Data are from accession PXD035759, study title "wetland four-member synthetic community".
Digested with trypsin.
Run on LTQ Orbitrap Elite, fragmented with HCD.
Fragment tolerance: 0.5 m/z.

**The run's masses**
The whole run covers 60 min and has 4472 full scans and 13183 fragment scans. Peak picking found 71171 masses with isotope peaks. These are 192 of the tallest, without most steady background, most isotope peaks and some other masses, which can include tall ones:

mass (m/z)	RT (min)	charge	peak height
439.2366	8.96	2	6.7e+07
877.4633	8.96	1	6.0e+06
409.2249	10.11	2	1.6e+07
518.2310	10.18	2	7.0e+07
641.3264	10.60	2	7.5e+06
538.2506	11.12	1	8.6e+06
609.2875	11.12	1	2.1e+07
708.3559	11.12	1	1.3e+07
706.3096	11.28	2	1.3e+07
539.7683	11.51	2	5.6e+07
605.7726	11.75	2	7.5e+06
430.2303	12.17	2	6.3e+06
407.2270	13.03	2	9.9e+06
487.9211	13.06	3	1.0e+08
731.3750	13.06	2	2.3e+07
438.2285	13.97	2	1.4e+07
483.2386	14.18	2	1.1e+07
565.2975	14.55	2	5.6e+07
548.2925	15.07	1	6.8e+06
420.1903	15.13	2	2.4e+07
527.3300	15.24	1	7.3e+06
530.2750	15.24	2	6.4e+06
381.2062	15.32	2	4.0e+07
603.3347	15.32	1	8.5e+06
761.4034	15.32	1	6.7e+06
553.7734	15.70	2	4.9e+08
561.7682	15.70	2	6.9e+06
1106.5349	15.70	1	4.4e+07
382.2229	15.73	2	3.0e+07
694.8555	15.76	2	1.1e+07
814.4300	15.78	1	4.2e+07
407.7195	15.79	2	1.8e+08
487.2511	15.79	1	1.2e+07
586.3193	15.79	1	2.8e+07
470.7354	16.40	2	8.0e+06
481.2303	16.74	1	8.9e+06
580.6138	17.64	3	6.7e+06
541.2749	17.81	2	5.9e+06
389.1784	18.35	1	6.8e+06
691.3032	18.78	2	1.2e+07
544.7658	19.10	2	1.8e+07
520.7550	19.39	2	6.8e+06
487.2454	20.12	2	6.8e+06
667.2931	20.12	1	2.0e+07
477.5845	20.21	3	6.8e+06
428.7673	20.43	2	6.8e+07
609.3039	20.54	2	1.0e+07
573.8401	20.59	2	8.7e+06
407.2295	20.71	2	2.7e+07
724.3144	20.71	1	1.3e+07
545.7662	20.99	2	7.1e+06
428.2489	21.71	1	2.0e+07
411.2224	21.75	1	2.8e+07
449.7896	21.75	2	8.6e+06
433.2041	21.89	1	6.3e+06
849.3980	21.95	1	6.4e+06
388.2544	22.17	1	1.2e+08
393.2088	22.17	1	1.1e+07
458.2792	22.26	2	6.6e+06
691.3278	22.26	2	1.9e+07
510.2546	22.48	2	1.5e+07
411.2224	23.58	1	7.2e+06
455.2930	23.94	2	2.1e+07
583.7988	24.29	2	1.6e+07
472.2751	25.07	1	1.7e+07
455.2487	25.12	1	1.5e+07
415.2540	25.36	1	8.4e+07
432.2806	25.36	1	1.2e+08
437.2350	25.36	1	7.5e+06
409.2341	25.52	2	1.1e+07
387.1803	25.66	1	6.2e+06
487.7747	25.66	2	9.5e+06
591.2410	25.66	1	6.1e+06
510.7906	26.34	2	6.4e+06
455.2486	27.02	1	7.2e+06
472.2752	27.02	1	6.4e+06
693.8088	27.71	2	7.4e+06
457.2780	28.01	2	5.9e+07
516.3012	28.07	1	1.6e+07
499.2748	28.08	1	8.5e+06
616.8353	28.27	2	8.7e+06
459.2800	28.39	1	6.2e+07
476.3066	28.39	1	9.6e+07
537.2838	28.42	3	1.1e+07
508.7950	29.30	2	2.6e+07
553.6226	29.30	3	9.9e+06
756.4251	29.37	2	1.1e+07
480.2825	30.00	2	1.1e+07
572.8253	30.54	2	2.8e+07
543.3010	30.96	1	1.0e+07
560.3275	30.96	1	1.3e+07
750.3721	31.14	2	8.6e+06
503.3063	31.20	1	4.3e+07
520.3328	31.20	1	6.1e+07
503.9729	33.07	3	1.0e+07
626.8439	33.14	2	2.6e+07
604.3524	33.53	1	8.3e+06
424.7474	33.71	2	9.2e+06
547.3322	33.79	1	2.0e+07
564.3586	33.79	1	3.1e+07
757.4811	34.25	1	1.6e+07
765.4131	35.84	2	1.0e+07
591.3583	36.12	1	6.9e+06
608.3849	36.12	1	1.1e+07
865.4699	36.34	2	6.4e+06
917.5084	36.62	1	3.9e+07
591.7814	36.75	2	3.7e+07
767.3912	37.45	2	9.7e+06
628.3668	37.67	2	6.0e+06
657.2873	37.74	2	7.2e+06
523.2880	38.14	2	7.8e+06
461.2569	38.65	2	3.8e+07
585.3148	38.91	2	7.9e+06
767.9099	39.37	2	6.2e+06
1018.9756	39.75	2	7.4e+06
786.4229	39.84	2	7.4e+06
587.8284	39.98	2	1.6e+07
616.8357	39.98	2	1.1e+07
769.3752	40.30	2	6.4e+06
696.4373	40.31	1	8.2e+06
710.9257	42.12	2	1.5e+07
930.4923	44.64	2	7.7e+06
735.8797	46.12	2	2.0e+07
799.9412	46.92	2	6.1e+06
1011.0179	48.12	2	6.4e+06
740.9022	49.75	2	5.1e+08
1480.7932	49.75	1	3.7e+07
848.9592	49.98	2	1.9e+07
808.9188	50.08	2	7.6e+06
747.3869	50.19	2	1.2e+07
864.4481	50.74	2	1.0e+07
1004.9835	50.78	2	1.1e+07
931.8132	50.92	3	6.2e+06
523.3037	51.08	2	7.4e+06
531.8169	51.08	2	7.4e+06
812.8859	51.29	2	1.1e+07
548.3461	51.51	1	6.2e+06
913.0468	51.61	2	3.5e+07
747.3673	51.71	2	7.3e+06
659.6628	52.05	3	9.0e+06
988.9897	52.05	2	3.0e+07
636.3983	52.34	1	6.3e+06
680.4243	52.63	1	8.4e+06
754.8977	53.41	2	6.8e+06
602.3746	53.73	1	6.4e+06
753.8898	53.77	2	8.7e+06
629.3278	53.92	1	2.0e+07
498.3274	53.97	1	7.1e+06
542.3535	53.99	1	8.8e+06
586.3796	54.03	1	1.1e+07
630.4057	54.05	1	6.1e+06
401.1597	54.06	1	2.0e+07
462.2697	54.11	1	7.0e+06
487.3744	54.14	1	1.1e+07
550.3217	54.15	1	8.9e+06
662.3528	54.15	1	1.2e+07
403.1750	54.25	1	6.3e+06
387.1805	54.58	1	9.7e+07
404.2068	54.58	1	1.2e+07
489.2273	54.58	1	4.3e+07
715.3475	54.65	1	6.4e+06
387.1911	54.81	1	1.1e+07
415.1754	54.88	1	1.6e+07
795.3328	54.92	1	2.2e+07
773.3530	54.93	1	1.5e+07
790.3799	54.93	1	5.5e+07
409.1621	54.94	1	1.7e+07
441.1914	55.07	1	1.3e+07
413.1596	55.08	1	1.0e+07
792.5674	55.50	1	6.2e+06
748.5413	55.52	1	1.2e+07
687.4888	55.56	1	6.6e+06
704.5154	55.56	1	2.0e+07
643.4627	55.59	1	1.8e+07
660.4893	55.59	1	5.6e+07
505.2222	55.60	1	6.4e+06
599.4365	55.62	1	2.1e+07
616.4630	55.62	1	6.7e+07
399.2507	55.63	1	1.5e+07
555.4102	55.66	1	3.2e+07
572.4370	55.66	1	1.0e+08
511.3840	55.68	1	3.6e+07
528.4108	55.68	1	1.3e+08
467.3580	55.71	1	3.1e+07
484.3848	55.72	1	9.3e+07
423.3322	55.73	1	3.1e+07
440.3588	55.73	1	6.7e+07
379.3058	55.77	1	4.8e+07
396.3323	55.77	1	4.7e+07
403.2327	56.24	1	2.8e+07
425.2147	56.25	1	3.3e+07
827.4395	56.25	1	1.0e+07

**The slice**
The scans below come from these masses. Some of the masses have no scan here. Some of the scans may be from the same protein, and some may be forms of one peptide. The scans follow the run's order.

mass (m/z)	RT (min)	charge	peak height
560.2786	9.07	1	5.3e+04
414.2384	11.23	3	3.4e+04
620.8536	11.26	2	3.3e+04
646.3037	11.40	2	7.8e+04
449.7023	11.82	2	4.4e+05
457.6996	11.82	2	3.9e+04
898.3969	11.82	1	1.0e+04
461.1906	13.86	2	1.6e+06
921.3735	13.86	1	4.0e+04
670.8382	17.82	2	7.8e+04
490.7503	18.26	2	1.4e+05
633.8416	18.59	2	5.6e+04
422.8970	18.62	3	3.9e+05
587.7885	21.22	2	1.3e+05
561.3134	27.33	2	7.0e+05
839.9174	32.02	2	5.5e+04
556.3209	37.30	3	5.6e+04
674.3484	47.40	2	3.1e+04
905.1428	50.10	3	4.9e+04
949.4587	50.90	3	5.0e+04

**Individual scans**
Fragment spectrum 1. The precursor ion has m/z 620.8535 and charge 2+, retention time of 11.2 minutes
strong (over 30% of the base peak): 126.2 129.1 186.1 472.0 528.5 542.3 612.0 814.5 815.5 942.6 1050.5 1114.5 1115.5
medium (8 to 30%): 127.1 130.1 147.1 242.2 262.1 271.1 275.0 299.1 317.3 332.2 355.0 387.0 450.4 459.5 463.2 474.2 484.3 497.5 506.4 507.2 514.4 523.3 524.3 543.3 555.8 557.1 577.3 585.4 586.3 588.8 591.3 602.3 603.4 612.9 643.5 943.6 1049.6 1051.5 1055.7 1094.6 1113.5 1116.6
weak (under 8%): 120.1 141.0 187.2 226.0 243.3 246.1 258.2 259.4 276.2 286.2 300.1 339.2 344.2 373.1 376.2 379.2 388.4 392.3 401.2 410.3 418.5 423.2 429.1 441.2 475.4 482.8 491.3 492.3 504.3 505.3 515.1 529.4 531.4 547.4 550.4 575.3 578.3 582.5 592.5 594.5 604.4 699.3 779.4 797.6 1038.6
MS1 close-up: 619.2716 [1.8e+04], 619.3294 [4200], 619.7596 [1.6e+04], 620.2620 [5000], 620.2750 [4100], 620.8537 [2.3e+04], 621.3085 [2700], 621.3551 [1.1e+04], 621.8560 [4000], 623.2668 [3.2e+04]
Ions assigned:
y1-H2O: 129.1
y1: 147.1
b2: 186.1
y2-NH3: 258.2
a3: 271.1
b3: 299.1
y3: 332.2
y7 2+: 379.2
b4-NH3: 410.3
y9 2+: 472.0
b5: 484.3
y10 2+: 528.5
y5: 542.3
y5 isotope: 543.3
y11 2+: 585.4
p-H2O 2+: 612.0
y6: 643.5
b7: 699.3
b8-NH3: 779.4
y8: 814.5
y8 isotope: 815.5
y9: 942.6
y9 isotope: 943.6
y10-NH3: 1038.6
y10: 1055.7
b11: 1094.6
Best candidate: ANIKGNTPLGQK [almost certain]
Source protein: Adenylate kinase (adk, B8I800)

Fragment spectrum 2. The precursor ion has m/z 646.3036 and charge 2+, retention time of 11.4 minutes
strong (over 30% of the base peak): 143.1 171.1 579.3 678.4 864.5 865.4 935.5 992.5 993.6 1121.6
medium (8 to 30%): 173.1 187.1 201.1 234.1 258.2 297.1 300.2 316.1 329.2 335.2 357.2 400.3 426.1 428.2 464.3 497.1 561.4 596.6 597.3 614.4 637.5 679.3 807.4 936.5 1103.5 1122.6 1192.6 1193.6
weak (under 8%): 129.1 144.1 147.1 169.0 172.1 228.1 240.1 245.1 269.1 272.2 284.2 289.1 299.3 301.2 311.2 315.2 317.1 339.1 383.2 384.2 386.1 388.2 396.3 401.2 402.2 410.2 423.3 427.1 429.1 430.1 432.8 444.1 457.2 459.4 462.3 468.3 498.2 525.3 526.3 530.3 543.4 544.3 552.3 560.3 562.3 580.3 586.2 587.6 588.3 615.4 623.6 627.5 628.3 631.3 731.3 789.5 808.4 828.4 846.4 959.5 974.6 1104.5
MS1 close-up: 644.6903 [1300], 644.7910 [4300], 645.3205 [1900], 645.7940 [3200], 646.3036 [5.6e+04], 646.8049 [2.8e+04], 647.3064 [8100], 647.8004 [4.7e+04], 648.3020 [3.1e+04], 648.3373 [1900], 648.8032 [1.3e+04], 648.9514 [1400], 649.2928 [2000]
Ions assigned:
y1-H2O: 129.1
a2: 143.1
y1: 147.1
b2: 171.1
y2: 234.1
a3: 272.2
b3: 300.2
a4: 329.2
y3: 335.2
b4-H2O: 339.1
b4: 357.2
a5: 400.3
b5-H2O: 410.2
b5: 428.2
b5 isotope: 429.1
y4: 464.3
y10 2+: 497.1
y5-H2O or y11 2+: 561.4
y5: 579.3
y5 isotope: 580.3
b7: 614.4
p-H2O 2+: 637.5
y6: 678.4
y6 isotope: 679.3
y7-H2O: 789.5
y7: 807.4
y7 isotope: 808.4
b9: 828.4
y8-H2O: 846.4
y8: 864.5
y8 isotope: 865.4
y9: 935.5
y9 isotope: 936.5
y10-H2O: 974.6
y10: 992.5
y10 isotope: 993.6
y11-H2O: 1103.5
y11: 1121.6
y11 isotope: 1122.6
y12: 1192.6
y12 isotope: 1193.6
Best candidate: VAEGAGEVDETSK [almost certain]
Source protein: Adenylate kinase (adk, B8I800)

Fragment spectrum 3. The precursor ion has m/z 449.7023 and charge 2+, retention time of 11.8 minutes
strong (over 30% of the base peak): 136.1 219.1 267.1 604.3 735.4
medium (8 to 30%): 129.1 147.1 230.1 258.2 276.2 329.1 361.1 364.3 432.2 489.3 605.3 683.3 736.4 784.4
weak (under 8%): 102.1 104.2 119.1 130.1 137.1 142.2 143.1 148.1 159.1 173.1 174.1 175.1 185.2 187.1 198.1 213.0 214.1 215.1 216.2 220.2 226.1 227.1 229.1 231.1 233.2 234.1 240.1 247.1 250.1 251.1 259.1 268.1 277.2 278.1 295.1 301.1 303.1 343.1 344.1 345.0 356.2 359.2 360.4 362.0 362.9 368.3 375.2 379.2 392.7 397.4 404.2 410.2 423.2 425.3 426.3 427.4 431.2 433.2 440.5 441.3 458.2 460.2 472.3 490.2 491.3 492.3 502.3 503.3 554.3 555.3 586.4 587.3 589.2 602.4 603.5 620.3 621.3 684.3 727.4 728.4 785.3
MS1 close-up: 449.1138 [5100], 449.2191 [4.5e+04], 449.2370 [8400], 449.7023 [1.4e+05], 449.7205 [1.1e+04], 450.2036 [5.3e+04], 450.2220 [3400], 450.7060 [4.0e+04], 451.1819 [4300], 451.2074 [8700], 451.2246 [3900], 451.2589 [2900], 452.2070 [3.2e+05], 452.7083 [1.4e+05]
Ions assigned:
Imm-M: 104.2
y1-H2O: 129.1
y1: 147.1
y2-H2O: 258.2
a2: 267.1
y2: 276.2
b2: 295.1
y3: 375.2
y4: 489.3
y4 isotope: 490.2
y5-NH3: 587.3
y5: 604.3
y5 isotope: 605.3
y6: 735.4
y6 isotope: 736.4
Best candidate: YMDNVEK [almost certain]
Source protein: Glucanase (Ccel_1249, B8I0N0)

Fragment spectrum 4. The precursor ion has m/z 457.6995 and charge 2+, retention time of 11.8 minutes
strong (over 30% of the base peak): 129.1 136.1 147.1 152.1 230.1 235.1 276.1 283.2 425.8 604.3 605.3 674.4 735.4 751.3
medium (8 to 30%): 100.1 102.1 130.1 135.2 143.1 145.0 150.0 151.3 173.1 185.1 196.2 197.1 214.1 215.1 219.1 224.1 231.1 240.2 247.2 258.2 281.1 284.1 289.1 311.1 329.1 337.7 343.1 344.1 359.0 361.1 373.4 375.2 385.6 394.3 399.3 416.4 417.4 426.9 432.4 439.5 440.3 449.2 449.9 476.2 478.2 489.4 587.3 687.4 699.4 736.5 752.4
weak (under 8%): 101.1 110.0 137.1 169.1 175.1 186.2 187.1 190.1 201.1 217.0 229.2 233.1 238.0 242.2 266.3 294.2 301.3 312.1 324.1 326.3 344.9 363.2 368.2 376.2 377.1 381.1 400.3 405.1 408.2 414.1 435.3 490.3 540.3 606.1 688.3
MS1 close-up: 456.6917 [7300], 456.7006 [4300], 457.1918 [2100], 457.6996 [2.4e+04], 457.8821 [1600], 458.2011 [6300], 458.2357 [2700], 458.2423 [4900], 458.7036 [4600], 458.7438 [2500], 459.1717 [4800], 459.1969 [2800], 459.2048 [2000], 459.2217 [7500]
Relative to scan 3, this peptide measures about 15.99 Da heavier. Shared peaks include that scan's y1, y2, y3, y4 and y5. Moved by the same mass: scan 3's b2 to 311.1, y6 to 751.3.
Ions assigned:
y1-H2O: 129.1
y1: 147.1
y2-H2O: 258.2
y2: 276.1
a2: 283.2
b2: 311.1
y3: 375.2
b3-H2O: 408.2
y4: 489.4
y4 isotope: 490.3
b4: 540.3
y5: 604.3
y5 isotope: 605.3
y6: 751.3
y6 isotope: 752.4
Best candidate: YM[Oxidation]DNVEK [almost certain]
Source protein: Glucanase (Ccel_1249, B8I0N0)

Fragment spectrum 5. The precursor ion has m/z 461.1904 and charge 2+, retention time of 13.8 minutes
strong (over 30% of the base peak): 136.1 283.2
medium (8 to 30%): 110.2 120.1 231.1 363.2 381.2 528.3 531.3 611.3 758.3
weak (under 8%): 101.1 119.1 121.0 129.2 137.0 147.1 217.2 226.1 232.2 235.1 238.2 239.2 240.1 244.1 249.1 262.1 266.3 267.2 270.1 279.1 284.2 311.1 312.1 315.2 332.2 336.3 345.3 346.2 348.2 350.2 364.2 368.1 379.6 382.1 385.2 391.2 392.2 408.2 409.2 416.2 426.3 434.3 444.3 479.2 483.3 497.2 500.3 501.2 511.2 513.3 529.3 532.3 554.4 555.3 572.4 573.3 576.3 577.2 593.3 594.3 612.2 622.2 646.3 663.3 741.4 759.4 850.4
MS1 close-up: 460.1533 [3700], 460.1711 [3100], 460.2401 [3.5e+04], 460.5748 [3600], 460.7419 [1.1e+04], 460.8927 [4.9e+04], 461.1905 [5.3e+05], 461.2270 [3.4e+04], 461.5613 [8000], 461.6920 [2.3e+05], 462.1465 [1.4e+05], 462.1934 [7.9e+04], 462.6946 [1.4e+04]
Ions assigned:
Imm-H: 110.2
Imm-F: 120.1
y2: 231.1
y4 2+: 249.1
a2: 283.2
b2: 311.1
y3-H2O: 350.2
y3: 368.1
y4: 497.2
y5-NH3: 594.3
y5: 611.3
y5 isotope: 612.2
y6: 758.3
y6 isotope: 759.4
Best candidate: YFNEHPD [almost certain]
Source protein: Fructose-bisphosphate aldolase (Ccel_2222, B8I4R0)

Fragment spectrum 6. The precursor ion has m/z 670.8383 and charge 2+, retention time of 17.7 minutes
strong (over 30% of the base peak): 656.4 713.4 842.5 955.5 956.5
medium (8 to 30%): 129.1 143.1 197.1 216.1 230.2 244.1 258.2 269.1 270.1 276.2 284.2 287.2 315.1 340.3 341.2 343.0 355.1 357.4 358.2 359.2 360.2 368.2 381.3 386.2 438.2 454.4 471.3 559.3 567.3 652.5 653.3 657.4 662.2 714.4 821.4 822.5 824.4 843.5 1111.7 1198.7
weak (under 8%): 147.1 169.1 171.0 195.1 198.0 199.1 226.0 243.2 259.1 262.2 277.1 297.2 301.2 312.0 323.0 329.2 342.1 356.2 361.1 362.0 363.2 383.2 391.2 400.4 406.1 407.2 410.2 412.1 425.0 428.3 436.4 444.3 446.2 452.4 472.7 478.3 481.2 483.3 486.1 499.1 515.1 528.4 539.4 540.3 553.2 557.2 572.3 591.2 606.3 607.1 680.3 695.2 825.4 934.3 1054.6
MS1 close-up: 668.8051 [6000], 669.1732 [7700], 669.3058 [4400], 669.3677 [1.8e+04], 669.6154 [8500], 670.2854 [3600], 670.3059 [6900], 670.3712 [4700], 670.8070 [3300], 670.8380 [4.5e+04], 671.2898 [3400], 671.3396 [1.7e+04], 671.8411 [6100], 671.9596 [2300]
Ions assigned:
y1-H2O: 129.1
b2: 143.1
y1: 147.1
b3: 230.2
y2-H2O: 258.2
b4-H2O: 269.1
y2: 276.2
b4: 287.2
y7 2+: 357.4
a5: 358.2
b5-H2O: 368.2
b5: 386.2
y3: 391.2
y4-H2O: 444.3
a6: 471.3
y9 2+: 478.3
b6-H2O: 481.2
y5: 559.3
y6: 656.4
y6 isotope: 657.4
y7: 713.4
y7 isotope: 714.4
y8-H2O: 824.4
y8: 842.5
y8 isotope: 843.5
y9: 955.5
y9 isotope: 956.5
y10: 1054.6
y11: 1111.7
y12: 1198.7
Best candidate: AASGVLEGPPADEK [almost certain]
Source protein: Glucanase (Ccel_1249, B8I0N0)

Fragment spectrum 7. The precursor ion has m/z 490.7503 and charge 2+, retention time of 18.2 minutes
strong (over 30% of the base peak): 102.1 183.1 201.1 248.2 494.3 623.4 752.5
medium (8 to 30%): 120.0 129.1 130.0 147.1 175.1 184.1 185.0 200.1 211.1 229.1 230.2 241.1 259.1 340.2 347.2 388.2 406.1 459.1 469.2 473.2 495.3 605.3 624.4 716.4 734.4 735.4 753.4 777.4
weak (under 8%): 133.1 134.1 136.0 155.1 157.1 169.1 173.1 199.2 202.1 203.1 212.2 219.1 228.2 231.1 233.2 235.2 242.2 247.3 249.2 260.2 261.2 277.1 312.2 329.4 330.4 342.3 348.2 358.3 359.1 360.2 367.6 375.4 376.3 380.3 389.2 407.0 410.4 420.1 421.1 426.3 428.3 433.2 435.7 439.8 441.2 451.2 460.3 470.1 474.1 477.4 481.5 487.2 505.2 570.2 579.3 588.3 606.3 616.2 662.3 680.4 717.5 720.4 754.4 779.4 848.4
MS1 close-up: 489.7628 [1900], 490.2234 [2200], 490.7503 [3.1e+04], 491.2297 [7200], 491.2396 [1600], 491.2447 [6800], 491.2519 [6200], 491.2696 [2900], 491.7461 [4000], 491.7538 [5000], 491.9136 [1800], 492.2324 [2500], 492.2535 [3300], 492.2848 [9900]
Ions assigned:
a1: 102.1
Imm-F: 120.0
y1-H2O: 129.1
y1-NH3: 130.0
y1: 147.1
a2: 201.1
b2-H2O: 211.1
b2: 229.1
y2: 248.2
b3-H2O: 340.2
y3: 347.2
b3: 358.3
b4-H2O: 469.2
b4-H2O isotope: 470.1
b4: 487.2
y4: 494.3
y4 isotope: 495.3
y5-H2O: 605.3
b5-H2O: 616.2
y5: 623.4
y5 isotope: 624.4
y6-H2O: 734.4
y6: 752.5
y6 isotope: 753.4
Best candidate: EVEEFVTK [almost certain]
Source protein: Fructose-bisphosphate aldolase (Ccel_2222, B8I4R0)

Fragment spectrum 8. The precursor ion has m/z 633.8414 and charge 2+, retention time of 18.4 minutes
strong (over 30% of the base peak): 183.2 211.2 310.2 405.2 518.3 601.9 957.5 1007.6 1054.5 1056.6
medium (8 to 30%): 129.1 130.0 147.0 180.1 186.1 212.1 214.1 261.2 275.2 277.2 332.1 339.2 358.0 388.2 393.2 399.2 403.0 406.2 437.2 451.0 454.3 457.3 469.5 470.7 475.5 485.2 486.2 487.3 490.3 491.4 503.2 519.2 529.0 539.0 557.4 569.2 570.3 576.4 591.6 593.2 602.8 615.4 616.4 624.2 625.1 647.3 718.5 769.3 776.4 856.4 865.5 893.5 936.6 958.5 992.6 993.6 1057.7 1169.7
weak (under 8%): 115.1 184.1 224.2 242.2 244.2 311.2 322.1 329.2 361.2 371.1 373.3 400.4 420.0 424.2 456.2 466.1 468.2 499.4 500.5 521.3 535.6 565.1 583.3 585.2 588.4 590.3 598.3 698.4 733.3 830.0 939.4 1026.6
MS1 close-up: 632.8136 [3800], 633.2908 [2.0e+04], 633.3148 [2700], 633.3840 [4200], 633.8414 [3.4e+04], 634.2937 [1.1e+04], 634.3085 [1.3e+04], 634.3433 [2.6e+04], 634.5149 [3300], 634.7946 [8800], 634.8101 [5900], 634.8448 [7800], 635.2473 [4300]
Ions assigned:
y1: 147.0
a2: 183.2
b2: 211.2
y2: 275.2
b3: 310.2
b4-H2O: 393.2
y9 2+: 529.0
p-H2O 2+: 625.1
y6: 769.3
y7: 856.4
y8-H2O: 939.4
y8: 957.5
y8 isotope: 958.5
b9: 992.6
b9 isotope: 993.6
y9: 1056.6
y9 isotope: 1057.7
y10: 1169.7
Best candidate: PLVTSAEM[Oxidation]FKK [almost certain]
Source protein: Fructose-bisphosphate aldolase (Ccel_2222, B8I4R0)

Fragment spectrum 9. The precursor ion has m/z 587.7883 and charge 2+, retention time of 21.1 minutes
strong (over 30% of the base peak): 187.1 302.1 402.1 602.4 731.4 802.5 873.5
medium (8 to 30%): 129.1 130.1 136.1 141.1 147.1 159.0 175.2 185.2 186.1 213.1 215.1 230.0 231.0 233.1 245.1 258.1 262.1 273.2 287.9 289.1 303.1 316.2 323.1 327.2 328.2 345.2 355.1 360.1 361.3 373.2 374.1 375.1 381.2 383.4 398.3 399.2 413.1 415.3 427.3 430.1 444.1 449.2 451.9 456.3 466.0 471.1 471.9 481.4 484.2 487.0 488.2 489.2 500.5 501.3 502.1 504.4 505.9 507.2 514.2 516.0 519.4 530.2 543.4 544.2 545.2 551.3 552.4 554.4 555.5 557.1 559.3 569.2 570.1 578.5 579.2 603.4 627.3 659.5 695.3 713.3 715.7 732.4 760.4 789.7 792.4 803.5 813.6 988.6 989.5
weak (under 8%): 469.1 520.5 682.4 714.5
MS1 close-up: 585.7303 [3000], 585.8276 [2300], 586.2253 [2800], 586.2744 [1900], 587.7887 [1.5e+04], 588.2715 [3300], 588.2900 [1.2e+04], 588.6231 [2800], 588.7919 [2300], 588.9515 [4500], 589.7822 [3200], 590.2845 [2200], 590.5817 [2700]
Ions assigned:
a2: 159.0
y1: 175.2
b2: 187.1
y2: 289.1
b3: 302.1
b4-H2O: 355.1
b4: 373.2
y3: 402.1
b5: 444.1
y4: 501.3
y5: 602.4
y5 isotope: 603.4
y6: 731.4
y6 isotope: 732.4
y7: 802.5
y7 isotope: 803.5
y8: 873.5
Best candidate: ADDAAETVLNR [almost certain]
Source protein: Adenylate kinase (adk, B8I800)

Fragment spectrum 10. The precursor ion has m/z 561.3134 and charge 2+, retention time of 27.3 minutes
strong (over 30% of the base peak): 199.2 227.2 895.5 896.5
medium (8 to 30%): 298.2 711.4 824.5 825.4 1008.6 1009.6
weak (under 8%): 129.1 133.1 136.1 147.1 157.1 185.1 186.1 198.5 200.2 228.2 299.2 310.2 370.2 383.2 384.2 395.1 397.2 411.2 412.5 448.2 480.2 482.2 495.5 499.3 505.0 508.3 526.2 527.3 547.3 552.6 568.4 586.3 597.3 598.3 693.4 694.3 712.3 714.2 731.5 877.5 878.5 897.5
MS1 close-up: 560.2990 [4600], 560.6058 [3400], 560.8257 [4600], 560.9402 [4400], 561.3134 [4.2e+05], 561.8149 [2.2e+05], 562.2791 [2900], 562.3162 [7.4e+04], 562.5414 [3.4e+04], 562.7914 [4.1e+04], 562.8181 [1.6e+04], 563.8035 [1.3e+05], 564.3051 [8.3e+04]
Ions assigned:
y1: 147.1
a2: 199.2
b2: 227.2
b3: 298.2
y3: 397.2
y9 2+: 505.0
y4: 526.2
y4 isotope: 527.3
y5: 597.3
y5 isotope: 598.3
y6-NH3: 694.3
y6: 711.4
y6 isotope: 712.3
y7: 824.5
y7 isotope: 825.4
y8: 895.5
y8 isotope: 896.5
y9: 1008.6
y9 isotope: 1009.6
Best candidate: ILAINAESYK [almost certain]
Source protein: Orn/DAP/Arg decarboxylase 2 (Ccel_3255, B8I0Y8)

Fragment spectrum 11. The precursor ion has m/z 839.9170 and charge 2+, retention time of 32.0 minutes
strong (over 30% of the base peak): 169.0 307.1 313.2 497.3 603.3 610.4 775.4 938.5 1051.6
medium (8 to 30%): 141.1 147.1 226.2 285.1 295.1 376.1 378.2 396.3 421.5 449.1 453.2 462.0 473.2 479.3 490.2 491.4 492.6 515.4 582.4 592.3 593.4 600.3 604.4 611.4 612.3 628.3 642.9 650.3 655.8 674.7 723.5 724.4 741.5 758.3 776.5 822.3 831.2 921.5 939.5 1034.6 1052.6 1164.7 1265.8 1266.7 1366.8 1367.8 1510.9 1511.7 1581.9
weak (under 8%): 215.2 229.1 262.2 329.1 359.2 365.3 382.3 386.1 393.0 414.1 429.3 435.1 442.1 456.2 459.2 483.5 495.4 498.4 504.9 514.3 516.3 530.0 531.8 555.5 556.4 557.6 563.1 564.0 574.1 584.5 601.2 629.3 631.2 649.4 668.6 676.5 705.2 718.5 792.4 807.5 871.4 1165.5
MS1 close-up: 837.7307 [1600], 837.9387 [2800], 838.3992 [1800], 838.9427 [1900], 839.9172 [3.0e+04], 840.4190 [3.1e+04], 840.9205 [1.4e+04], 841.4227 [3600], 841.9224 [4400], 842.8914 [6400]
Ions assigned:
a2: 141.1
y1: 147.1
b2: 169.0
b3: 226.2
y2: 262.2
a4: 285.1
b4-H2O: 295.1
b4: 313.2
y3-NH3: 359.2
y3: 376.1
b5-H2O: 396.3
b5: 414.1
y4-NH3: 473.2
y4: 490.2
b6-H2O: 497.3
b6-H2O isotope: 498.4
b6: 515.4
b6 isotope: 516.3
a7: 600.3
y5: 603.3
y5 isotope: 604.4
b7-H2O: 610.4
b7-H2O isotope: 611.4
b7: 628.3
b7 isotope: 629.3
y6: 718.5
b8-H2O: 723.5
b8: 741.5
y7-NH3: 758.3
y7: 775.4
y7 isotope: 776.5
p-H2O 2+: 831.2
y8-NH3: 921.5
y8: 938.5
y8 isotope: 939.5
y9-NH3: 1034.6
y9: 1051.6
y9 isotope: 1052.6
y10: 1164.7
y10 isotope: 1165.5
y11: 1265.8
y11 isotope: 1266.7
y12: 1366.8
y12 isotope: 1367.8
y14: 1510.9
y14 isotope: 1511.7
y15: 1581.9
Best candidate: PAGSTTILYGDLNNDK [almost certain]
Source protein: Glucanase (Ccel_1249, B8I0N0)

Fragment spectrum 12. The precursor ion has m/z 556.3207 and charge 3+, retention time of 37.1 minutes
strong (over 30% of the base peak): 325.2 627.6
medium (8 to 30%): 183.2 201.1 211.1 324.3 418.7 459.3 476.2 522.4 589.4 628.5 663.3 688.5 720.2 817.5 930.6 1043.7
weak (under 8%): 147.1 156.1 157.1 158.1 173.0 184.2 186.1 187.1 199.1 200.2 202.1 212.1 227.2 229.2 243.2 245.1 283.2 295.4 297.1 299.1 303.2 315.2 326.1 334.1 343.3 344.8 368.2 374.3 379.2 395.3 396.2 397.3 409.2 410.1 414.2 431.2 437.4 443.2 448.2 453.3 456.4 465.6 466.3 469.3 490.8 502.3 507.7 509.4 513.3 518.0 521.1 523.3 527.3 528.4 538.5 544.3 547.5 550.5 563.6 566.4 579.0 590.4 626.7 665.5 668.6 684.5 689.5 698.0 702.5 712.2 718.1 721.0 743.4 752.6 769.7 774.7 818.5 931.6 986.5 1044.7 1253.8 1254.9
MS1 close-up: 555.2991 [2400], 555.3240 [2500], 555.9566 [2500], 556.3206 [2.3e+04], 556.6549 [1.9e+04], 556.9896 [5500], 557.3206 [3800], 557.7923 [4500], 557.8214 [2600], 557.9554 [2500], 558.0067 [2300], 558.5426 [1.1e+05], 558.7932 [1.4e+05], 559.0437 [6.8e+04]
Ions assigned:
y1: 147.1
a2: 201.1
b2-H2O: 211.1
b2: 229.2
y2: 303.2
a3: 315.2
b3-H2O: 325.2
b3: 343.3
y3: 374.3
b4-H2O: 396.2
b4: 414.2
y12 3+: 418.7
y5: 502.3
y10 2+: 522.4
y11 2+: 579.0
y6: 589.4
y6 isotope: 590.4
y12 2+: 627.6
y13 2+: 663.3
y7: 688.5
y7 isotope: 689.5
y14 2+: 720.2
y8: 817.5
y8 isotope: 818.5
y9: 930.6
y9 isotope: 931.6
y10: 1043.7
y10 isotope: 1044.7
y12: 1253.8
y12 isotope: 1254.9
Best candidate: EVNAPLILQ[Deamidated]VSAGARK [almost certain]
Source protein: Fructose-bisphosphate aldolase (Ccel_2222, B8I4R0)

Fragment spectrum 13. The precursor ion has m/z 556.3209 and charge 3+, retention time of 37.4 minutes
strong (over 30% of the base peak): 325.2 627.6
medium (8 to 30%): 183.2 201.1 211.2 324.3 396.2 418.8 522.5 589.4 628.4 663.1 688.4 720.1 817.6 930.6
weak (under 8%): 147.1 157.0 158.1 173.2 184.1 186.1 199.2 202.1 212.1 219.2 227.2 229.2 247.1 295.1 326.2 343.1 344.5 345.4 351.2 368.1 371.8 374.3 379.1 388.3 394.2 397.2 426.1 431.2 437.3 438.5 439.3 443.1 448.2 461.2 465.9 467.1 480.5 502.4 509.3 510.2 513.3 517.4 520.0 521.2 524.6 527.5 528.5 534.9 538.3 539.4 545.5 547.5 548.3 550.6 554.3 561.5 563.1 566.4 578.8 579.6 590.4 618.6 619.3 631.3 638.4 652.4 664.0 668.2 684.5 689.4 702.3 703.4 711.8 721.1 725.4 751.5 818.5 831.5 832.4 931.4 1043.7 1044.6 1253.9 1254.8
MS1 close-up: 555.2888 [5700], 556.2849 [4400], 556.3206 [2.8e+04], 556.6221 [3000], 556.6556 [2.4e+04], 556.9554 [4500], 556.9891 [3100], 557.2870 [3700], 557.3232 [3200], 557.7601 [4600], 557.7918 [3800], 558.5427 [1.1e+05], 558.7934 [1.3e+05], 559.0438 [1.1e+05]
Same precursor as scan 12 and at about the same time. Recurring here: that scan's y9, y10, y10 2+, y12, y12 2+, y12 3+, y13 2+ and y14 2+.
Ions assigned:
y1: 147.1
a2: 201.1
b2-H2O: 211.2
b2: 229.2
b3-H2O: 325.2
y3: 374.3
b4-H2O: 396.2
y12 3+: 418.8
y9 2+: 465.9
y5: 502.4
y10 2+: 522.5
y6: 589.4
y6 isotope: 590.4
y12 2+: 627.6
y13 2+: 663.1
y7: 688.4
y7 isotope: 689.4
y14 2+: 720.1
y8: 817.6
y8 isotope: 818.5
y9: 930.6
y9 isotope: 931.4
y10: 1043.7
y10 isotope: 1044.6
y12: 1253.9
y12 isotope: 1254.8
Best candidate: EVNAPLILQ[Deamidated]VSAGARK [almost certain]
Source protein: Fructose-bisphosphate aldolase (Ccel_2222, B8I4R0)

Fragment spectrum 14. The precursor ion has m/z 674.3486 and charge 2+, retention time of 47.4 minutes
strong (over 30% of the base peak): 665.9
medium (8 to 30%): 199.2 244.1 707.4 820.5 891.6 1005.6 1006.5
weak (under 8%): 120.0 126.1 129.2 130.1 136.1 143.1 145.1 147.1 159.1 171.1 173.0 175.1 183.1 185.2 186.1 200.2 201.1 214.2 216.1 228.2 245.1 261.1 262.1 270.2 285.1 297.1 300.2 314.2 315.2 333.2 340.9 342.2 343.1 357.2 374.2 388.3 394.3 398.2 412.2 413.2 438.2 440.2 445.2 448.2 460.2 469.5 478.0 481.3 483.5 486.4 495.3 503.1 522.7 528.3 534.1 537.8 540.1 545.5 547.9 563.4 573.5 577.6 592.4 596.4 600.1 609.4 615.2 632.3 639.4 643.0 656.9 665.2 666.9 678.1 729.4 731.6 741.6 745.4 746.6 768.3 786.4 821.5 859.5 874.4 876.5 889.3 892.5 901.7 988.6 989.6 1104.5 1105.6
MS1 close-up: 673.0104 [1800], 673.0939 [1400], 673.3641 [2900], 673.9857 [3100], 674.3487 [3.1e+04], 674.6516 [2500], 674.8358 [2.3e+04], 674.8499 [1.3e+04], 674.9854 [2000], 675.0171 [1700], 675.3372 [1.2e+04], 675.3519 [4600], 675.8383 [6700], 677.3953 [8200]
Ions assigned:
Imm-F: 120.0
a2: 145.1
y1: 147.1
b2: 173.0
a3: 216.1
b3: 244.1
a4: 315.2
y3: 374.2
b5-NH3: 440.2
y4: 445.2
b6: 528.3
y5: 592.4
y6: 707.4
y7: 820.5
y7 isotope: 821.5
y8: 891.6
y8 isotope: 892.5
y9: 1005.6
y9 isotope: 1006.5
Best candidate: DGAVNALDFANLK [almost certain]
Source protein: Glucanase (Ccel_1249, B8I0N0)

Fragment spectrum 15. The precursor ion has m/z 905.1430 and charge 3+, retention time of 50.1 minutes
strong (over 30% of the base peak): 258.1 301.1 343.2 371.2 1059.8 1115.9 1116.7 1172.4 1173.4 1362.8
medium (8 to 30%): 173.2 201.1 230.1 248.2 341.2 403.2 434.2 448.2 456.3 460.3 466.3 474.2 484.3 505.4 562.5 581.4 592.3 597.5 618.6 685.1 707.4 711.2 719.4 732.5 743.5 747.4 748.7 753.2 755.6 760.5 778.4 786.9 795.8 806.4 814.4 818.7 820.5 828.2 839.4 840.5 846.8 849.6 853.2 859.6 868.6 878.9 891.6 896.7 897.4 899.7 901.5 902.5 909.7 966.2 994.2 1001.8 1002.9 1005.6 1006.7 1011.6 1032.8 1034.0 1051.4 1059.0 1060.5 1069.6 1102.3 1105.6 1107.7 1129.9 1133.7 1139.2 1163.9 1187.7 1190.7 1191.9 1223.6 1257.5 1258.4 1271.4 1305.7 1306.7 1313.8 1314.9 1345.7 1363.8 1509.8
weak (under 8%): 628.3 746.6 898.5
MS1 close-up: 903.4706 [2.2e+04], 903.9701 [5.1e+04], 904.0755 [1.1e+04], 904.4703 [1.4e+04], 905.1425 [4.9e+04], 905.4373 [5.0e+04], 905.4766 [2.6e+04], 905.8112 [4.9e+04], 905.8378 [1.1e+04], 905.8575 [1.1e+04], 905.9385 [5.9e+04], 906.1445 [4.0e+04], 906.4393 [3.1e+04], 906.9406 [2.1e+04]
Relative to scan 14, the neutral mass is about 1365.72 Da heavier. The peaks in common include that scan's y5, y6, y7, y8 and y9.
Ions assigned:
a2: 173.2
b2: 201.1
a3: 230.1
b3: 258.1
a4: 343.2
b4: 371.2
a5: 456.3
b5-H2O: 466.3
b5: 484.3
y5: 592.3
b6: 597.5
y6: 707.4
y7: 820.5
y8: 891.6
y17 2+: 909.7
y9: 1005.6
b10: 1011.6
y20 2+: 1059.0
y21 2+: 1115.9
y22 2+: 1172.4
y24 2+: 1257.5
Best candidate: AEGIILNNADINKDGAVNALDFANLK [almost certain]
Source protein: Glucanase (Ccel_1249, B8I0N0)

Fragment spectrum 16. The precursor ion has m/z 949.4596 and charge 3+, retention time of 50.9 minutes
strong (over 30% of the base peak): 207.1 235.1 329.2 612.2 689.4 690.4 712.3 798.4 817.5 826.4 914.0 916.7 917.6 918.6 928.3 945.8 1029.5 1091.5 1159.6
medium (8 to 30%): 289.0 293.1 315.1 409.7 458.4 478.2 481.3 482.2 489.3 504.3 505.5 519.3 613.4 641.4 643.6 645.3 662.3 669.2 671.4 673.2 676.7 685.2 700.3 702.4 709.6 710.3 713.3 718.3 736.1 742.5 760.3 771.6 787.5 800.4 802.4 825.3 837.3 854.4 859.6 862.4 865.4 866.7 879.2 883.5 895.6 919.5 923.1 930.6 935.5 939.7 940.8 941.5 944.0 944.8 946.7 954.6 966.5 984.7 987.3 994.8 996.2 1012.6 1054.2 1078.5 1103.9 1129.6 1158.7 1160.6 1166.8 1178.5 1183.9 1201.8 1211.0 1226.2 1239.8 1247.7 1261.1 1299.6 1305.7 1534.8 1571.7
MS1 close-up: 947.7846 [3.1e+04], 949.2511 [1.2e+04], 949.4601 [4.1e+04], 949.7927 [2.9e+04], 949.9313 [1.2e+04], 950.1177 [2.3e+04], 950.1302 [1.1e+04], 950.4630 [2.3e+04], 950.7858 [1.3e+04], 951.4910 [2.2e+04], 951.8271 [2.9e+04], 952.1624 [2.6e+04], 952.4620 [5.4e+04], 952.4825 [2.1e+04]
Ions assigned:
a2: 207.1
b2: 235.1
b5: 478.2
y5: 519.3
b6: 641.4
y7-H2O: 671.4
y7: 689.4
y7 isotope: 690.4
y13 2+: 710.3
b7: 712.3
b15 2+: 771.6
y8: 817.5
b8: 825.3
y9: 916.7
y9 isotope: 917.6
b10-H2O: 935.5
y10-NH3: 1012.6
y10: 1029.5
y21 2+: 1103.9
y11: 1158.7
y12: 1305.7
Best candidate: AYEGGYAIGAFNVNNM[Oxidation]EIVQGITEAAK [almost certain]
Source protein: Fructose-bisphosphate aldolase (Ccel_2222, B8I4R0)

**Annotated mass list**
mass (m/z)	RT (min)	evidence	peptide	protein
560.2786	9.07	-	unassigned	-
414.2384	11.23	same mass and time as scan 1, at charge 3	ANIKGNTPLGQK	adk
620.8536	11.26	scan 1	ANIKGNTPLGQK	adk
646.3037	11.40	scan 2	VAEGAGEVDETSK	adk
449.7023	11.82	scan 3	YMDNVEK	Glucanase (B8I0N0)
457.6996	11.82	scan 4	YM[Oxidation]DNVEK	Glucanase (B8I0N0)
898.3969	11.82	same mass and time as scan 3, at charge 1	YMDNVEK	Glucanase (B8I0N0)
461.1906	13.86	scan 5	YFNEHPD	Fructose-bisphosphate aldolase (B8I4R0)
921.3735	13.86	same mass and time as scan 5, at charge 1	YFNEHPD	Fructose-bisphosphate aldolase (B8I4R0)
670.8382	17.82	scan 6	AASGVLEGPPADEK	Glucanase (B8I0N0)
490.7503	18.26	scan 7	EVEEFVTK	Fructose-bisphosphate aldolase (B8I4R0)
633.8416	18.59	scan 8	PLVTSAEM[Oxidation]FKK	Fructose-bisphosphate aldolase (B8I4R0)
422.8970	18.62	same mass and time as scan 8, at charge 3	PLVTSAEM[Oxidation]FKK	Fructose-bisphosphate aldolase (B8I4R0)
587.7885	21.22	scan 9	ADDAAETVLNR	adk
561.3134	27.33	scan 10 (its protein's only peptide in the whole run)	ILAINAESYK	Orn/DAP/Arg decarboxylase 2 (B8I0Y8) (rests on one peptide)
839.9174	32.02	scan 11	PAGSTTILYGDLNNDK	Glucanase (B8I0N0)
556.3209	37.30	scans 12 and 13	EVNAPLILQ[Deamidated]VSAGARK	Fructose-bisphosphate aldolase (B8I4R0)
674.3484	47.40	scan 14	DGAVNALDFANLK	Glucanase (B8I0N0)
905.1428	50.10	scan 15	AEGIILNNADINKDGAVNALDFANLK	Glucanase (B8I0N0)
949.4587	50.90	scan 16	AYEGGYAIGAFNVNNM[Oxidation]EIVQGITEAAK	Fructose-bisphosphate aldolase (B8I4R0)

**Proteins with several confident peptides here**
- Scans 1, 2 and 9: 3 peptides of Adenylate kinase (adk, B8I800). These scans cover residues 37-48, 161-171 and 194-206 of its 214 residues.
- Scans 3, 4, 6, 11, 14 and 15: 5 peptides of Glucanase (Ccel_1249, B8I0N0). These scans cover residues 253-259, 390-403, 621-636 and 655-680 of its 686 residues.
- Scans 5, 7, 8, 12, 13 and 16: 5 peptides of Fructose-bisphosphate aldolase (Ccel_2222, B8I4R0). These scans cover residues 2-55, 159-166 and 272-278 of its 311 residues.